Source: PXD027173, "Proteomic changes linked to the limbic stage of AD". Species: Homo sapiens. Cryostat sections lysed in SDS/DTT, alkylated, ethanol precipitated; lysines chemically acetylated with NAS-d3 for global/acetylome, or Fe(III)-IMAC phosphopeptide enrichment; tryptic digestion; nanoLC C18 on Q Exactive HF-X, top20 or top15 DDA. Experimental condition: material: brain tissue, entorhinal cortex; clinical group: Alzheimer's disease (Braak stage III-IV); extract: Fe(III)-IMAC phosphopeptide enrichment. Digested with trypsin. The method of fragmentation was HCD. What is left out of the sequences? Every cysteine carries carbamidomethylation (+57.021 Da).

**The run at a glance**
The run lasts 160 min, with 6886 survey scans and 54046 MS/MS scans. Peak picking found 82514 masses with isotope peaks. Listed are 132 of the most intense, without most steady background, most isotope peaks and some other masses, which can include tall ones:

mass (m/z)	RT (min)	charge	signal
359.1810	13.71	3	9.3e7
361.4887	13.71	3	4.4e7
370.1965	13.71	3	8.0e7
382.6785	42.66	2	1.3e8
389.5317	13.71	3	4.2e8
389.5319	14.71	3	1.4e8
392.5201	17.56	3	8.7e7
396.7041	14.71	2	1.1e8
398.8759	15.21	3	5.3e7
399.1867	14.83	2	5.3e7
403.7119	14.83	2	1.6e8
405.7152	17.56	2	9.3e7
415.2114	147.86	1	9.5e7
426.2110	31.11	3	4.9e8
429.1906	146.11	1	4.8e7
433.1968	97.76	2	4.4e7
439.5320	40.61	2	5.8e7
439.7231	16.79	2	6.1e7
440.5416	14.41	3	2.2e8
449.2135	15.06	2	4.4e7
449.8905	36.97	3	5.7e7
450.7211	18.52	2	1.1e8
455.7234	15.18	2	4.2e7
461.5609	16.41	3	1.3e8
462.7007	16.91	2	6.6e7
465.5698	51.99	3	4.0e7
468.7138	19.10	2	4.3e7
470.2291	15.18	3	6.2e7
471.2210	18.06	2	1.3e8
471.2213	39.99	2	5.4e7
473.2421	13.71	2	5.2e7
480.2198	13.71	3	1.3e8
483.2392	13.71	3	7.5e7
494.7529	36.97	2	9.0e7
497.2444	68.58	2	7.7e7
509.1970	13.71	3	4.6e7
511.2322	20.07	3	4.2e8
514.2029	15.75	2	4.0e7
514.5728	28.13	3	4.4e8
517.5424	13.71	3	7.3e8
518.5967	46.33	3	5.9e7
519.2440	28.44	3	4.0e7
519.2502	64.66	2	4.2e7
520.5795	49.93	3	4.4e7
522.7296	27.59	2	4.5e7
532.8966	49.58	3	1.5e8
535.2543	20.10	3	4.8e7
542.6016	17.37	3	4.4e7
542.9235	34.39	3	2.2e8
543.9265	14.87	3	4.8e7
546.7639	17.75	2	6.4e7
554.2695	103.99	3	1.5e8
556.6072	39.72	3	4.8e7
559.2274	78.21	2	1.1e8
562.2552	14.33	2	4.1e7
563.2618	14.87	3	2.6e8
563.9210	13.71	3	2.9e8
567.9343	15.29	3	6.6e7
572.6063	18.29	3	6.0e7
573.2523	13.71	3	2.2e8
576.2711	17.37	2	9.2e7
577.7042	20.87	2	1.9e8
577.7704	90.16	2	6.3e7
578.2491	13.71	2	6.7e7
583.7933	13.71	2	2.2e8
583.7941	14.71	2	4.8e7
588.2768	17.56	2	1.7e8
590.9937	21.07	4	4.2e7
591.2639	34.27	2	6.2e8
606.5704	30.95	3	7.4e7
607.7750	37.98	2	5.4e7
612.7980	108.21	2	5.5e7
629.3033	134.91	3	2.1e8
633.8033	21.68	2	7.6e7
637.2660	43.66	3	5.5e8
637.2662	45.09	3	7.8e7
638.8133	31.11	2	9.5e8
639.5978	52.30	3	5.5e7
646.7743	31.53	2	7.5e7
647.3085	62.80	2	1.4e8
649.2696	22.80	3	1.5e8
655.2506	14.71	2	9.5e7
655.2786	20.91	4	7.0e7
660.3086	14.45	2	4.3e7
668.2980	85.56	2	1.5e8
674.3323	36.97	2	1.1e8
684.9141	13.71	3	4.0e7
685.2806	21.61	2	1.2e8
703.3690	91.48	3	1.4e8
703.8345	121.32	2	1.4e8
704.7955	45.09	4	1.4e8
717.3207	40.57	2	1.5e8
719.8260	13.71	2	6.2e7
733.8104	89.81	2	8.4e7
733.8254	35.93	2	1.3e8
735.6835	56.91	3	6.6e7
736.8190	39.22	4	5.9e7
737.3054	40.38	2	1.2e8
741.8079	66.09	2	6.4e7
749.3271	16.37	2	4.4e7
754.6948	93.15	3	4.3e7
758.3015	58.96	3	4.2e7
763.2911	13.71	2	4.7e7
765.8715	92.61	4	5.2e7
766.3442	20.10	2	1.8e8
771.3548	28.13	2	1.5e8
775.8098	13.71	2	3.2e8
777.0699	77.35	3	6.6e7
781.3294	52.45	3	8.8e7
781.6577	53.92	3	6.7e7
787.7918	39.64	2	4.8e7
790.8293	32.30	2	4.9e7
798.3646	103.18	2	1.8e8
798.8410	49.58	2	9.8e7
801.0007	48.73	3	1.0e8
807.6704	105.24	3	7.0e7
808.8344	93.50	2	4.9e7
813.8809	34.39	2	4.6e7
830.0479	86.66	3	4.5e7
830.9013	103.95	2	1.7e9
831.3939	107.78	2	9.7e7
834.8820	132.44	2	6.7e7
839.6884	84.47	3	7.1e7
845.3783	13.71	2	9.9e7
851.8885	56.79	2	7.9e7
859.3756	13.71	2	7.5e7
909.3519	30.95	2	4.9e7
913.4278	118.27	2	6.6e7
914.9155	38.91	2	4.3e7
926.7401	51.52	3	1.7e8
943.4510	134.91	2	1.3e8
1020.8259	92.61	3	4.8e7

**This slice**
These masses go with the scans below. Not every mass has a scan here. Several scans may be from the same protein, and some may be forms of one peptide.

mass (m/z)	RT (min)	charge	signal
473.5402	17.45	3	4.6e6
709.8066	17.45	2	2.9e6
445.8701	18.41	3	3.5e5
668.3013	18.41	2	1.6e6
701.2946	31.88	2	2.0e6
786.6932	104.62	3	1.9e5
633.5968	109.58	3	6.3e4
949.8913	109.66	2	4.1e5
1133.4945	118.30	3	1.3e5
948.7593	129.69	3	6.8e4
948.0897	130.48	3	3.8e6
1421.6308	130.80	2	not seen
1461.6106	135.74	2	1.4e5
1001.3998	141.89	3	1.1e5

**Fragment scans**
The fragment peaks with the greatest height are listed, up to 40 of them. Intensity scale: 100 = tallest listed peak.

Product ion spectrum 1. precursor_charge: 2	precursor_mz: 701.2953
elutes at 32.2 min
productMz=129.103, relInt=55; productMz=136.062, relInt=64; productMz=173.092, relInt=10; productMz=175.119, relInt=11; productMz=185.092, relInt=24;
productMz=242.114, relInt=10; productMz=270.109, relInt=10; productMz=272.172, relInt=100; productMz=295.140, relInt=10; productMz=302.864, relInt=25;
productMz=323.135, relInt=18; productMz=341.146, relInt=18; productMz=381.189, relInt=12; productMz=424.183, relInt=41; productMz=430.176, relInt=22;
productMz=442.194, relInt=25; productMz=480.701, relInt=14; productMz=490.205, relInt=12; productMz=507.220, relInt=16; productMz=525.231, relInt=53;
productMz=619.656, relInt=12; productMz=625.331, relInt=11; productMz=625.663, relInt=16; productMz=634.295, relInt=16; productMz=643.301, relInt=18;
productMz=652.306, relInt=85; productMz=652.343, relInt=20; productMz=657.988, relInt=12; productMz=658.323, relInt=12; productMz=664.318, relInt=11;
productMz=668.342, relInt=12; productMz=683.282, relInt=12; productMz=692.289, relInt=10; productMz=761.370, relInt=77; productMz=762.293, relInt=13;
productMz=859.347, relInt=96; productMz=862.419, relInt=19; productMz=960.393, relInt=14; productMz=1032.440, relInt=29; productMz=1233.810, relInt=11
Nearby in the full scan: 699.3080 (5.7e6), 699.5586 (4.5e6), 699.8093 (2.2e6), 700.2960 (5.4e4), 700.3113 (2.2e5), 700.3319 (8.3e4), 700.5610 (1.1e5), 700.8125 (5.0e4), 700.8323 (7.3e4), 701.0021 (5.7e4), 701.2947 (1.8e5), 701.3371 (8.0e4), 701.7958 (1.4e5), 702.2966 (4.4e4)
Annotation: {"173.092": "int. AT", "175.119": "y1", "242.114": "a3", "270.109": "b3", "272.172": "y2", "323.135": "b4-H2O", "341.146": "b4", "381.189": "y7-H3PO4²⁺", "424.183": "b5-H2O", "430.176": "y7²⁺", "442.194": "b5", "480.701": "y8²⁺", "525.231": "b6-H2O", "652.306": "precursor-H3PO4²⁺", "664.318": "y6-H3PO4", "692.289": "precursor-H2O²⁺", "761.370": "y7-H3PO4", "762.293": "y6", "859.347": "y7", "862.419": "y8-H3PO4", "960.393": "y8", "1032.440": "b11-H3PO4"}
Best candidate: (pyro)-QASATTPGHES(ph)PR
Assignment confidence: confident, 99%
From: Protein bassoon (BSN, Q9UPA5)

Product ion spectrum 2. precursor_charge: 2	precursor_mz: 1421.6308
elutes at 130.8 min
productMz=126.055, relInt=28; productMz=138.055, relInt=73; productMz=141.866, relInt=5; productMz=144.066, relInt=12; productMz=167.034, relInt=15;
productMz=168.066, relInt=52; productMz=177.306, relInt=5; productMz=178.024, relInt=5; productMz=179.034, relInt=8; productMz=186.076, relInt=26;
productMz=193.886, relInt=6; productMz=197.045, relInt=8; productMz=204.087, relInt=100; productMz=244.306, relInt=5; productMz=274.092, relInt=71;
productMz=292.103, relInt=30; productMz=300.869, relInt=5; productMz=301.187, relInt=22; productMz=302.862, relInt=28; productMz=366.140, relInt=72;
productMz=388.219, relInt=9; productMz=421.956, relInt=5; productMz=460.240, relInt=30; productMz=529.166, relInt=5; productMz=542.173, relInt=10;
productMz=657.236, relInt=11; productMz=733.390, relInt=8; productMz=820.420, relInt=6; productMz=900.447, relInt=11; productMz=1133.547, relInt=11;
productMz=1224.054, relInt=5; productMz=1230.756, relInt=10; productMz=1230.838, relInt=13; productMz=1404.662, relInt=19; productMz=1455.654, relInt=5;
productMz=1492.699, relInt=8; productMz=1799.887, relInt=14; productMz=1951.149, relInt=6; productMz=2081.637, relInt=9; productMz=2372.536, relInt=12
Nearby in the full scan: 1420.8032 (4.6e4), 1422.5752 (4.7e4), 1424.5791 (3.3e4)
Annotation: {"301.187": "y3", "388.219": "y4", "733.390": "y7", "820.420": "y8", "1133.547": "y11", "1404.662": "y14"}
Best candidate: AYSYFASSSPPLS(ph)PSSPSESPTFSPGK
Assignment confidence: unlikely, 35%
Other candidates: AYSYFASSS(ph)PPLSPSSPSESPTFSPGK - unlikely, 10%; AYSY(ph)FASSSPPLSPSSPSESPTFSPGK - unlikely, 5%
The doubt is over which residue is modified.
From: Protein bassoon (BSN, Q9UPA5), if the peptide is right

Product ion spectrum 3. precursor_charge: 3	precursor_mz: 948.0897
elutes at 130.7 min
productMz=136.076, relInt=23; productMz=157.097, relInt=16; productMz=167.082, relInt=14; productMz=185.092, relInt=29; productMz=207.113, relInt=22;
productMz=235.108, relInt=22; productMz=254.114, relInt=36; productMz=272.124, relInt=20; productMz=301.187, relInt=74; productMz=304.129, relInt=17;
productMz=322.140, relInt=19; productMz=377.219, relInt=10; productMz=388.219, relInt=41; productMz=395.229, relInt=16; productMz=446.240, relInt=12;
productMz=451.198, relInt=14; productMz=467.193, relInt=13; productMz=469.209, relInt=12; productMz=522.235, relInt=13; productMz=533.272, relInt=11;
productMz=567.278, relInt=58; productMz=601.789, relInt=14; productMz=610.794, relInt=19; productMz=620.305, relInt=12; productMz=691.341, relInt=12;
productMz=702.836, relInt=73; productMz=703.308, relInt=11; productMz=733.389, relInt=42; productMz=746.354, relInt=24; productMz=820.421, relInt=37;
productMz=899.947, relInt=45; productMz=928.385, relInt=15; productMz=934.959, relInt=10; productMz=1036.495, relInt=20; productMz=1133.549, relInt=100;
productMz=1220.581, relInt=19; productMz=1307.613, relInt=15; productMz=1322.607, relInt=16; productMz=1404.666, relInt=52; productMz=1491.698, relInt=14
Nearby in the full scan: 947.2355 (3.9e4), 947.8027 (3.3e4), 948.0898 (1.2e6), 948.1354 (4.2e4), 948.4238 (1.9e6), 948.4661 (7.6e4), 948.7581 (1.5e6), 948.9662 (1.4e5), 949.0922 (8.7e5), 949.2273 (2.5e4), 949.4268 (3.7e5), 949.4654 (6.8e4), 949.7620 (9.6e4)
Annotation: {"136.076": "imm Y", "157.097": "int. SP-CO", "167.082": "int. SP-H2O", "185.092": "int. SP", "207.113": "a2", "235.108": "b2", "254.114": "int. SPS-H2O", "272.124": "int. SPS", "301.187": "y3", "304.129": "b3-H2O", "322.140": "b3", "388.219": "y4", "395.229": "int. PPLS", "467.193": "b4-H2O", "469.209": "int. SYFA", "567.278": "y11²⁺", "601.789": "y12-H2O²⁺", "610.794": "y12²⁺", "702.836": "y14²⁺", "703.308": "b6", "733.389": "y7", "746.354": "y15²⁺", "820.421": "y8", "899.947": "y18²⁺", "1036.495": "y10", "1133.549": "y11", "1220.581": "y12", "1307.613": "y13", "1404.666": "y14", "1491.698": "y15"}
Best candidate: AYSYFASSS(ph)PPLSPSSPSESPTFSPGK
Assignment confidence: possible, 60%
Other candidates: AYSYFAS(ph)SSPPLSPSSPSESPTFSPGK - unlikely, 25%; AYSYFASS(ph)SPPLSPSSPSESPTFSPGK - unlikely, 15%
The doubt is over which residue is modified.
From: Protein bassoon (BSN, Q9UPA5)

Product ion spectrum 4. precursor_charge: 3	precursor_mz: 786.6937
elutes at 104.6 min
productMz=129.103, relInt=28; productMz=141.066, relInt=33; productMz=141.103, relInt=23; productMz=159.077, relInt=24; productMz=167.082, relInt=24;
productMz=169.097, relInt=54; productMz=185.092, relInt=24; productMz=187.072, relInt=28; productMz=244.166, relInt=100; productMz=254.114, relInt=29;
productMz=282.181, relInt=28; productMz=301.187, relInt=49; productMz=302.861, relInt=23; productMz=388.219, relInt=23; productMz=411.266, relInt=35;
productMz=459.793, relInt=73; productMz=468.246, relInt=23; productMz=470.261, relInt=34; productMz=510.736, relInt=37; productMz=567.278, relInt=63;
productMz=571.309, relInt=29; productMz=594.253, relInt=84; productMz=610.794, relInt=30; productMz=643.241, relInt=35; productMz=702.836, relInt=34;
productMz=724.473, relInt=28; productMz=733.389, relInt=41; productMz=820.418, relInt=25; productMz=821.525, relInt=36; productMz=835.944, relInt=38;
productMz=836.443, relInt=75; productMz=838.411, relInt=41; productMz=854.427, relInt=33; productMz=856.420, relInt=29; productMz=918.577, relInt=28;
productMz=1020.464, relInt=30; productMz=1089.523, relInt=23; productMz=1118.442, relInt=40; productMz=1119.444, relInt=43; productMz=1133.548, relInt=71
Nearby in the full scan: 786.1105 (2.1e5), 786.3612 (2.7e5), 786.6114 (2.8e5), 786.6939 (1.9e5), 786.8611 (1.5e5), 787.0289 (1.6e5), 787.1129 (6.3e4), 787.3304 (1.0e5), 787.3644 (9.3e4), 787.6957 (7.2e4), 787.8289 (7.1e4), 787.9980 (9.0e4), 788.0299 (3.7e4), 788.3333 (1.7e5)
Annotation: {"129.103": "y1-H2O", "301.187": "y3", "388.219": "y4", "567.278": "y11²⁺", "610.794": "y12²⁺", "702.836": "y14²⁺", "733.389": "y7", "820.418": "y8", "856.420": "b9-H3PO4", "1133.548": "y11"}
Best candidate: FASSS(ph)PPLSPSSPSESPTFSPGK
Assignment confidence: possible, 40%
Other candidates: FASSSPPLS(ph)PSSPSESPTFSPGK - unlikely, 25%; FASS(ph)SPPLSPSSPSESPTFSPGK - unlikely, 10%; FAS(ph)SSPPLSPSSPSESPTFSPGK - unlikely, 10%
The doubt is over which residue is modified.
From: Protein bassoon (BSN, Q9UPA5)

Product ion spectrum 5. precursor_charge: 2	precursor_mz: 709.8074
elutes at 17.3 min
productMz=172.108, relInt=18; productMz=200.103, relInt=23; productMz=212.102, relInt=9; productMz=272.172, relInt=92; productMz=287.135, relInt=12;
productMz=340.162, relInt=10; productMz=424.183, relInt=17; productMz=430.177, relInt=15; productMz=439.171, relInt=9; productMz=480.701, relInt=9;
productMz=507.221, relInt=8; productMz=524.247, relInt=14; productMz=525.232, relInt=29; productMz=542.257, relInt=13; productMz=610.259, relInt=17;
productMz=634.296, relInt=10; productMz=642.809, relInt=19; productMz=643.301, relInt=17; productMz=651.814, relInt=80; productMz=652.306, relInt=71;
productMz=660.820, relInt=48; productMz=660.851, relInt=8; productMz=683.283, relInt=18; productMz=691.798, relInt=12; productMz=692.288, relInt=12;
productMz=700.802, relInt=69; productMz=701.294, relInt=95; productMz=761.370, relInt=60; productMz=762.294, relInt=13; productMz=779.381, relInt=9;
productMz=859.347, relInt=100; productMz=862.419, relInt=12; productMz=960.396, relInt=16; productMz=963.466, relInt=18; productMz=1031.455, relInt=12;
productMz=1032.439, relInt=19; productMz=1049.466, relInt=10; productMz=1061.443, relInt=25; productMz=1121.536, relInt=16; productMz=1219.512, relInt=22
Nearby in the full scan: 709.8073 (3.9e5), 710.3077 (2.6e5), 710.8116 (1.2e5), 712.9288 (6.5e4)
Against scan 1, this peptide measures about 17.02 Da heavier. Shared peaks include that scan's y2, y6, y7, y7²⁺, y8 and y8²⁺. Moved by the same mass: scan 1's b3 to 287.135.
Annotation: {"172.108": "a2", "200.103": "b2", "272.172": "y2", "287.135": "b3", "340.162": "b4-H2O", "430.177": "y7²⁺", "439.171": "y3", "480.701": "y8²⁺", "525.232": "b11-H3PO4²⁺", "542.257": "b6-H2O", "610.259": "y11²⁺", "660.820": "precursor-H3PO4²⁺", "700.802": "precursor-H2O²⁺", "701.294": "precursor-NH3²⁺", "761.370": "y7-H3PO4", "762.294": "y6", "859.347": "y7", "862.419": "y8-H3PO4", "960.396": "y8", "963.466": "y9-H3PO4", "1049.466": "b11-H3PO4", "1061.443": "y9", "1121.536": "y11-H3PO4", "1219.512": "y11"}
Best candidate: QASATTPGHES(ph)PR
Assignment confidence: confident, 99%
From: Protein bassoon (BSN, Q9UPA5)

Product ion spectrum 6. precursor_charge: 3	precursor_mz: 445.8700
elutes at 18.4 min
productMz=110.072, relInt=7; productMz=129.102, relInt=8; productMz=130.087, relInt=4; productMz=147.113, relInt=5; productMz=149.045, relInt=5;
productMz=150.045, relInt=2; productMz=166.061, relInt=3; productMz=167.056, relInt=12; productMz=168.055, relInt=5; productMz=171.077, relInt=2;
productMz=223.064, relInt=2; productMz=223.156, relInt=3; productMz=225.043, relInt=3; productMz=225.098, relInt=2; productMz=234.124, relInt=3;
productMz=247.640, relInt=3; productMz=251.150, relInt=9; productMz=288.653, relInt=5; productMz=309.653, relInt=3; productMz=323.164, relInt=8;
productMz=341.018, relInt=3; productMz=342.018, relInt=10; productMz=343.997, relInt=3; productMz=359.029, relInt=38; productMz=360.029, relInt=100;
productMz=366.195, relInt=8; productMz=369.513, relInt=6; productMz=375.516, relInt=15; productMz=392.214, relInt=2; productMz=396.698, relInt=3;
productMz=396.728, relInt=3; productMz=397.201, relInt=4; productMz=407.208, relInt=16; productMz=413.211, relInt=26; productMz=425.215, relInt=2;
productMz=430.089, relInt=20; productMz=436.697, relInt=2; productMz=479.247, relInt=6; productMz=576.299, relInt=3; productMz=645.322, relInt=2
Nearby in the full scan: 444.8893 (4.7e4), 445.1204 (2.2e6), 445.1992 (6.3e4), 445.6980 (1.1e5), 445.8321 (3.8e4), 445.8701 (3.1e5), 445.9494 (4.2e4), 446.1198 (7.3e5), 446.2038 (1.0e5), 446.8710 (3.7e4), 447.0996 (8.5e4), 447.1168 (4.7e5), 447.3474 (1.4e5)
Annotation: {"110.072": "imm H", "129.102": "y1-H2O", "130.087": "y1-NH3", "147.113": "y1", "223.156": "a2", "251.150": "b2", "288.653": "y6²⁺", "323.164": "y7-H3PO4²⁺", "392.214": "y4", "407.208": "b4-H2O", "413.211": "precursor-H3PO4³⁺", "425.215": "b4", "479.247": "y5", "576.299": "y6", "645.322": "y7-H3PO4"}
Best candidate: LHSSPAS(ph)PSSASK
Assignment confidence: confident, 99%
From: Protein bassoon (BSN, Q9UPA5)

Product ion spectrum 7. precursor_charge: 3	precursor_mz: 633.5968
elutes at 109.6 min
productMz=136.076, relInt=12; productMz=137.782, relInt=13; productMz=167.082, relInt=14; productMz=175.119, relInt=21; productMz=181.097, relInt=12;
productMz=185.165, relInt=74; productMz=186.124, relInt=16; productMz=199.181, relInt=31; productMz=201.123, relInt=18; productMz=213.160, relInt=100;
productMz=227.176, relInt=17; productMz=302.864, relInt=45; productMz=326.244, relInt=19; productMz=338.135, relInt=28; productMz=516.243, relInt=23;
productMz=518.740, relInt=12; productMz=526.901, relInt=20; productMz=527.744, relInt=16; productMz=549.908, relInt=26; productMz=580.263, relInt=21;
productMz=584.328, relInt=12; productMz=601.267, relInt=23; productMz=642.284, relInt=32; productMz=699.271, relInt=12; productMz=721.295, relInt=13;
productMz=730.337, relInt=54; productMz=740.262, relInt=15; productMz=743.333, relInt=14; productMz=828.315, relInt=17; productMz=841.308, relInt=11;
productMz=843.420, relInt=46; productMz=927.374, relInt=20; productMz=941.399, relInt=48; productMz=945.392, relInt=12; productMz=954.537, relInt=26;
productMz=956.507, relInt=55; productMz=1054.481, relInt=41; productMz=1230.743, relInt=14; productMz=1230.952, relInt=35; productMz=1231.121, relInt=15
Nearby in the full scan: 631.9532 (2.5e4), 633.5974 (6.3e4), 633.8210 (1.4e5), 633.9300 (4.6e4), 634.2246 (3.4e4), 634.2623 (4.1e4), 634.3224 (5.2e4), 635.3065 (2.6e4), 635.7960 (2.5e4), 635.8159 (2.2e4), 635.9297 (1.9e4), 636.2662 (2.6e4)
Annotation: {"175.119": "y1", "338.135": "b3-H2O", "516.243": "y4", "580.263": "b5-H2O", "642.284": "y6-H3PO4", "740.262": "y6", "743.333": "y7-H3PO4", "841.308": "y7", "927.374": "b8-H2O", "945.392": "b8"}
Best candidate: EPELEMESLTGS(ph)PEDR
Assignment confidence: probable, 90%
From: Protein bassoon (BSN, Q9UPA5)

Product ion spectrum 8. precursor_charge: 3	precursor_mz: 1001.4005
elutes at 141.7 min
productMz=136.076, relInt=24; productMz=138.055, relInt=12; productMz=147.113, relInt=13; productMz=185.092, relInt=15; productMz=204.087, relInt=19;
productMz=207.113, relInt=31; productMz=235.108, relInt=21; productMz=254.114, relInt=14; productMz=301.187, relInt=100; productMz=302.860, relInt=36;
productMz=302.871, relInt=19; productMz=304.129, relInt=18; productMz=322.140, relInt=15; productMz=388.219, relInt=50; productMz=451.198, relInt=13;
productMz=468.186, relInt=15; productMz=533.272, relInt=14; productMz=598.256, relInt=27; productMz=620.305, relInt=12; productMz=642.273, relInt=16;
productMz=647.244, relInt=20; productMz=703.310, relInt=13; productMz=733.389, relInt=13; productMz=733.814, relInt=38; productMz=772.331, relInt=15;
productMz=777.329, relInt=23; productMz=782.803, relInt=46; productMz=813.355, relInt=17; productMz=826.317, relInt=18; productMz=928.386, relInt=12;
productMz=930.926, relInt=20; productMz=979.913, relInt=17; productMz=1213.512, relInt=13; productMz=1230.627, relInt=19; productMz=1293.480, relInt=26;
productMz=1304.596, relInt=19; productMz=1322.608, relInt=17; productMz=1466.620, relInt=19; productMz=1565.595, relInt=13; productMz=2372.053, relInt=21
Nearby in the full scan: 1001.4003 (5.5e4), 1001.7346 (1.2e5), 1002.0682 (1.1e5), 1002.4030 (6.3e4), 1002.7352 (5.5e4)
Annotation: {"136.076": "imm Y", "147.113": "y1", "185.092": "int. SP", "207.113": "a2", "235.108": "b2", "301.187": "y3", "304.129": "b3-H2O", "322.140": "b3", "388.219": "y4", "598.256": "y11-H3PO4²⁺", "647.244": "y11²⁺", "703.310": "b6", "733.814": "y14-H3PO4²⁺", "772.331": "b7-H2O", "777.329": "y15-H3PO4²⁺", "782.803": "y14²⁺", "813.355": "y7", "826.317": "y15²⁺", "930.926": "y18-H3PO4²⁺", "979.913": "y18²⁺", "1293.480": "y11", "1466.620": "y14-H3PO4"}
Best candidate: AYSYFASSS(ph)PPLSPSSPSES(ph)PT(ph)FSPGK
Assignment confidence: unlikely, 35%
Other candidates: AYSYFASS(ph)SPPLSPSSPS(ph)ES(ph)PTFSPGK - unlikely, 20%; AYSYFASS(ph)SPPLSPSSPSES(ph)PTFS(ph)PGK - unlikely, 15%; AYSYFAS(ph)SSPPLSPSSPSES(ph)PT(ph)FSPGK - unlikely, 10%
The doubt is over which residue is modified.
From: Protein bassoon (BSN, Q9UPA5)

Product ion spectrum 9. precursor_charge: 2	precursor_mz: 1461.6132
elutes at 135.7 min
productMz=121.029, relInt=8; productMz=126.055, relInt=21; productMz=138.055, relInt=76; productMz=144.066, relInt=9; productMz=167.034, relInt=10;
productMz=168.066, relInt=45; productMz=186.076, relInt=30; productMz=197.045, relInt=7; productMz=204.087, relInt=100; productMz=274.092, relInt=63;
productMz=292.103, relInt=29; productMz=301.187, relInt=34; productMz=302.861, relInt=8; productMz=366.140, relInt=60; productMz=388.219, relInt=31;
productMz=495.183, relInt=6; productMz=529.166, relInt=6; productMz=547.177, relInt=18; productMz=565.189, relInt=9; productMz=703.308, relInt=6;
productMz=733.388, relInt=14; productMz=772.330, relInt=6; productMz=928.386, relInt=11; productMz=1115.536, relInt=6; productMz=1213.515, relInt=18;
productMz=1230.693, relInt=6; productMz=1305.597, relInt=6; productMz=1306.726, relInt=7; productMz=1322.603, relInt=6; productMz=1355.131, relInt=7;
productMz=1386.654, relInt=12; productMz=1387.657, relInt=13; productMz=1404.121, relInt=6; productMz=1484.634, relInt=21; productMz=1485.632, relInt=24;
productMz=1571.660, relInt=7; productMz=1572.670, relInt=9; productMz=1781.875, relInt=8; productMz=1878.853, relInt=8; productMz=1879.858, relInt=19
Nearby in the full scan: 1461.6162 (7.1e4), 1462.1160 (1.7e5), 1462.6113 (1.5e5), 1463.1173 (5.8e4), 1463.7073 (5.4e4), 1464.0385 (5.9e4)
Annotation: {"301.187": "y3", "388.219": "y4", "703.308": "b6", "733.388": "y7", "772.330": "b7-H2O", "1115.536": "y11-H3PO4", "1213.515": "y11", "1386.654": "y14-H3PO4", "1387.657": "y14-H3PO4+i", "1484.634": "y14", "1485.632": "y14+i", "1571.660": "y15", "1572.670": "y15+i", "1878.853": "y18"}
Best candidate: AYSYFASSS(ph)PPLSPSSPSES(ph)PTFSPGK
Assignment confidence: possible, 50%
Other candidates: AYSYFAS(ph)SSPPLSPSSPSES(ph)PTFSPGK - unlikely, 15%; AYSYFASS(ph)SPPLSPSSPSES(ph)PTFSPGK - unlikely, 15%
The doubt is over which residue is modified.
From: Protein bassoon (BSN, Q9UPA5), if the peptide is right

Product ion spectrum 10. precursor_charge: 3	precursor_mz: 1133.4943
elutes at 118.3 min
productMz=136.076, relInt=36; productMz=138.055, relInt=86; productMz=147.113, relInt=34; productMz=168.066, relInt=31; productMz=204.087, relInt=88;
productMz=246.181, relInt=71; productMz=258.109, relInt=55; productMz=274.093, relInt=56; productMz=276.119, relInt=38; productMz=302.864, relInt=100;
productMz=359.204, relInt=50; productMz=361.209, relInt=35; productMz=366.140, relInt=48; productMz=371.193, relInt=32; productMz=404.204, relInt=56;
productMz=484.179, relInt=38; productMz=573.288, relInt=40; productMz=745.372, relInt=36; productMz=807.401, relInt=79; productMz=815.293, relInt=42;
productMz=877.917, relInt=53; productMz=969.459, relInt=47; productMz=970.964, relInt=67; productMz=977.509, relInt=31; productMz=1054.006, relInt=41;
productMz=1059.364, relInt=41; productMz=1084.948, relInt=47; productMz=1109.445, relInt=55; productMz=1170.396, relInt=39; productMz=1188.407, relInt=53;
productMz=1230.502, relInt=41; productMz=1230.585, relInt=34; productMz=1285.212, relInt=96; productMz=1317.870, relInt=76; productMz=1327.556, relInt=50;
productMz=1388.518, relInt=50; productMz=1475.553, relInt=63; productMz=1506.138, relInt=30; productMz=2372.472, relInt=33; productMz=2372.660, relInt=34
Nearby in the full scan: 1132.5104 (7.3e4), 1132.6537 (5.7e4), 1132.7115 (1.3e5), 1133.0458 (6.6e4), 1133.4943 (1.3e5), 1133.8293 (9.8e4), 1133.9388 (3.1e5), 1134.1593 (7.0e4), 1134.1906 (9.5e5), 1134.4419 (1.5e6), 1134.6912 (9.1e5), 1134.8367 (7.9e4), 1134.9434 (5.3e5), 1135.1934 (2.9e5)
Annotation: {"136.076": "imm Y", "258.109": "b3-H2O", "276.119": "b3", "359.204": "y3", "371.193": "b4-H2O", "573.288": "int. PTSLSS", "745.372": "b8", "815.293": "y7", "1059.364": "y9", "1170.396": "y10-H2O", "1188.407": "y10", "1327.556": "y25²⁺", "1388.518": "y12", "1475.553": "y13"}
Best candidate: SSTLPASTPSYTSGTSPTSLSSLEEDSDSS(ph)PSR
Assignment confidence: likely, 65%
Other candidates: SSTLPASTPSYTSGTSPTSLSSLEEDSDS(ph)SPSR - unlikely, 15%; SSTLPASTPSYTSGTSPTSLSSLEEDS(ph)DSSPSR - unlikely, 10%
The doubt is over which residue is modified.
From: Protein bassoon (BSN, Q9UPA5)

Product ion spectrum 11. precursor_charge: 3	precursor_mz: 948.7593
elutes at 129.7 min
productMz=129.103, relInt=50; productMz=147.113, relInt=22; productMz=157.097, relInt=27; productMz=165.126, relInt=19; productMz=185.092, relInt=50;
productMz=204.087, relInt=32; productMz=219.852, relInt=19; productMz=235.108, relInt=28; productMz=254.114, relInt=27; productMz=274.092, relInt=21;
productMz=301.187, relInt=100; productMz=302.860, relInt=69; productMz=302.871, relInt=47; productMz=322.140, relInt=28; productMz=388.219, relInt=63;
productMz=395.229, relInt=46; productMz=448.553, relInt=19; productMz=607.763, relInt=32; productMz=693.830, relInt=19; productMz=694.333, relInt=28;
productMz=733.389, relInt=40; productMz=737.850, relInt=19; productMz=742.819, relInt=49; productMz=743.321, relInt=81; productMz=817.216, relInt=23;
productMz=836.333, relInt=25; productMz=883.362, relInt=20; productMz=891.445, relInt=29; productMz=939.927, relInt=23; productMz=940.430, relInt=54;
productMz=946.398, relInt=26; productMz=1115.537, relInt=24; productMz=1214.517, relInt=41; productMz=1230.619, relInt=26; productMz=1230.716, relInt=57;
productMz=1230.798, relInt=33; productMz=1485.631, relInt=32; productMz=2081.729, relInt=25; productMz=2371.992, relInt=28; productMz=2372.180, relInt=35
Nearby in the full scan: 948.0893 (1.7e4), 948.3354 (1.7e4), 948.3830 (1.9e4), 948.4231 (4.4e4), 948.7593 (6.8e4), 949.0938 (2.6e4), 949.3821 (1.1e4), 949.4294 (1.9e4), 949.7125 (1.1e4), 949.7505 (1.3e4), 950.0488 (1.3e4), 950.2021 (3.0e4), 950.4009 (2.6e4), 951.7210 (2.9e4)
Annotation: {"129.103": "y1-H2O", "147.113": "y1", "235.108": "b2", "301.187": "y3", "322.140": "b3", "388.219": "y4", "395.229": "int. SPPL", "693.830": "y14-H3PO4²⁺", "694.333": "y14-H3PO4²⁺+i", "733.389": "y7", "742.819": "y14²⁺", "743.321": "y14²⁺+i", "883.362": "y8-NH3", "939.927": "y18²⁺", "940.430": "y18²⁺+i", "946.398": "b9-H2O", "1115.537": "y11-H3PO4"}
Best candidate: AYSYFASSSPPLSPSSPSES(ph)PTFSPGK selected as M+2
Assignment confidence: possible, 55%
Other candidates: AYSYFASSSPPLSPSS(ph)PSESPTFSPGK selected as M+2 - unlikely, 15%; AYSYFASSSPPLSPSSPS(ph)ESPTFSPGK selected as M+2 - unlikely, 15%; AYSYFASSSPPLSPS(ph)SPSESPTFSPGK selected as M+2 - unlikely, 5%
The doubt is over which residue is modified.
From: Protein bassoon (BSN, Q9UPA5)

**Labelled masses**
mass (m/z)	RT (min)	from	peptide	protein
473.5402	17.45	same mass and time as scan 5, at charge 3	QASATTPGHES(ph)PR	BSN
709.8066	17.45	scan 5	QASATTPGHES(ph)PR	BSN
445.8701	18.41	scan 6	LHSSPAS(ph)PSSASK	BSN
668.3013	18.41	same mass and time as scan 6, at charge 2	LHSSPAS(ph)PSSASK	BSN
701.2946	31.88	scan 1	(pyro)-QASATTPGHES(ph)PR	BSN
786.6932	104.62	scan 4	FASSS(ph)PPLSPSSPSESPTFSPGK (site uncertain)	BSN
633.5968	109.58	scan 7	EPELEMESLTGS(ph)PEDR	BSN
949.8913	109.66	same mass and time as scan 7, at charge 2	EPELEMESLTGS(ph)PEDR	BSN
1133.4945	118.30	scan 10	SSTLPASTPSYTSGTSPTSLSSLEEDSDSS(ph)PSR (site uncertain)	BSN
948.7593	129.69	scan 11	AYSYFASSSPPLSPSSPSES(ph)PTFSPGK selected as M+2 (site uncertain)	BSN
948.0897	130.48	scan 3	AYSYFASSS(ph)PPLSPSSPSESPTFSPGK (site uncertain)	BSN
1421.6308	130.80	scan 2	AYSYFASSSPPLS(ph)PSSPSESPTFSPGK (only a guess)	BSN, if the peptide is right
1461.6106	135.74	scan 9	AYSYFASSS(ph)PPLSPSSPSES(ph)PTFSPGK (uncertain)	BSN, if the peptide is right
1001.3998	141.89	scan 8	AYSYFASSS(ph)PPLSPSSPSES(ph)PT(ph)FSPGK (site uncertain)	BSN

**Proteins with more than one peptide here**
- Scans 1, 3, 4, 5, 6, 7, 8, 10 and 11: 6 peptides of Protein bassoon (BSN, Q9UPA5). These scans cover residues 98-110, 959-974, 980-1012, 1356-1368 and 1469-1495 of its 3926 residues. Scans 2 and 9 may belong here too.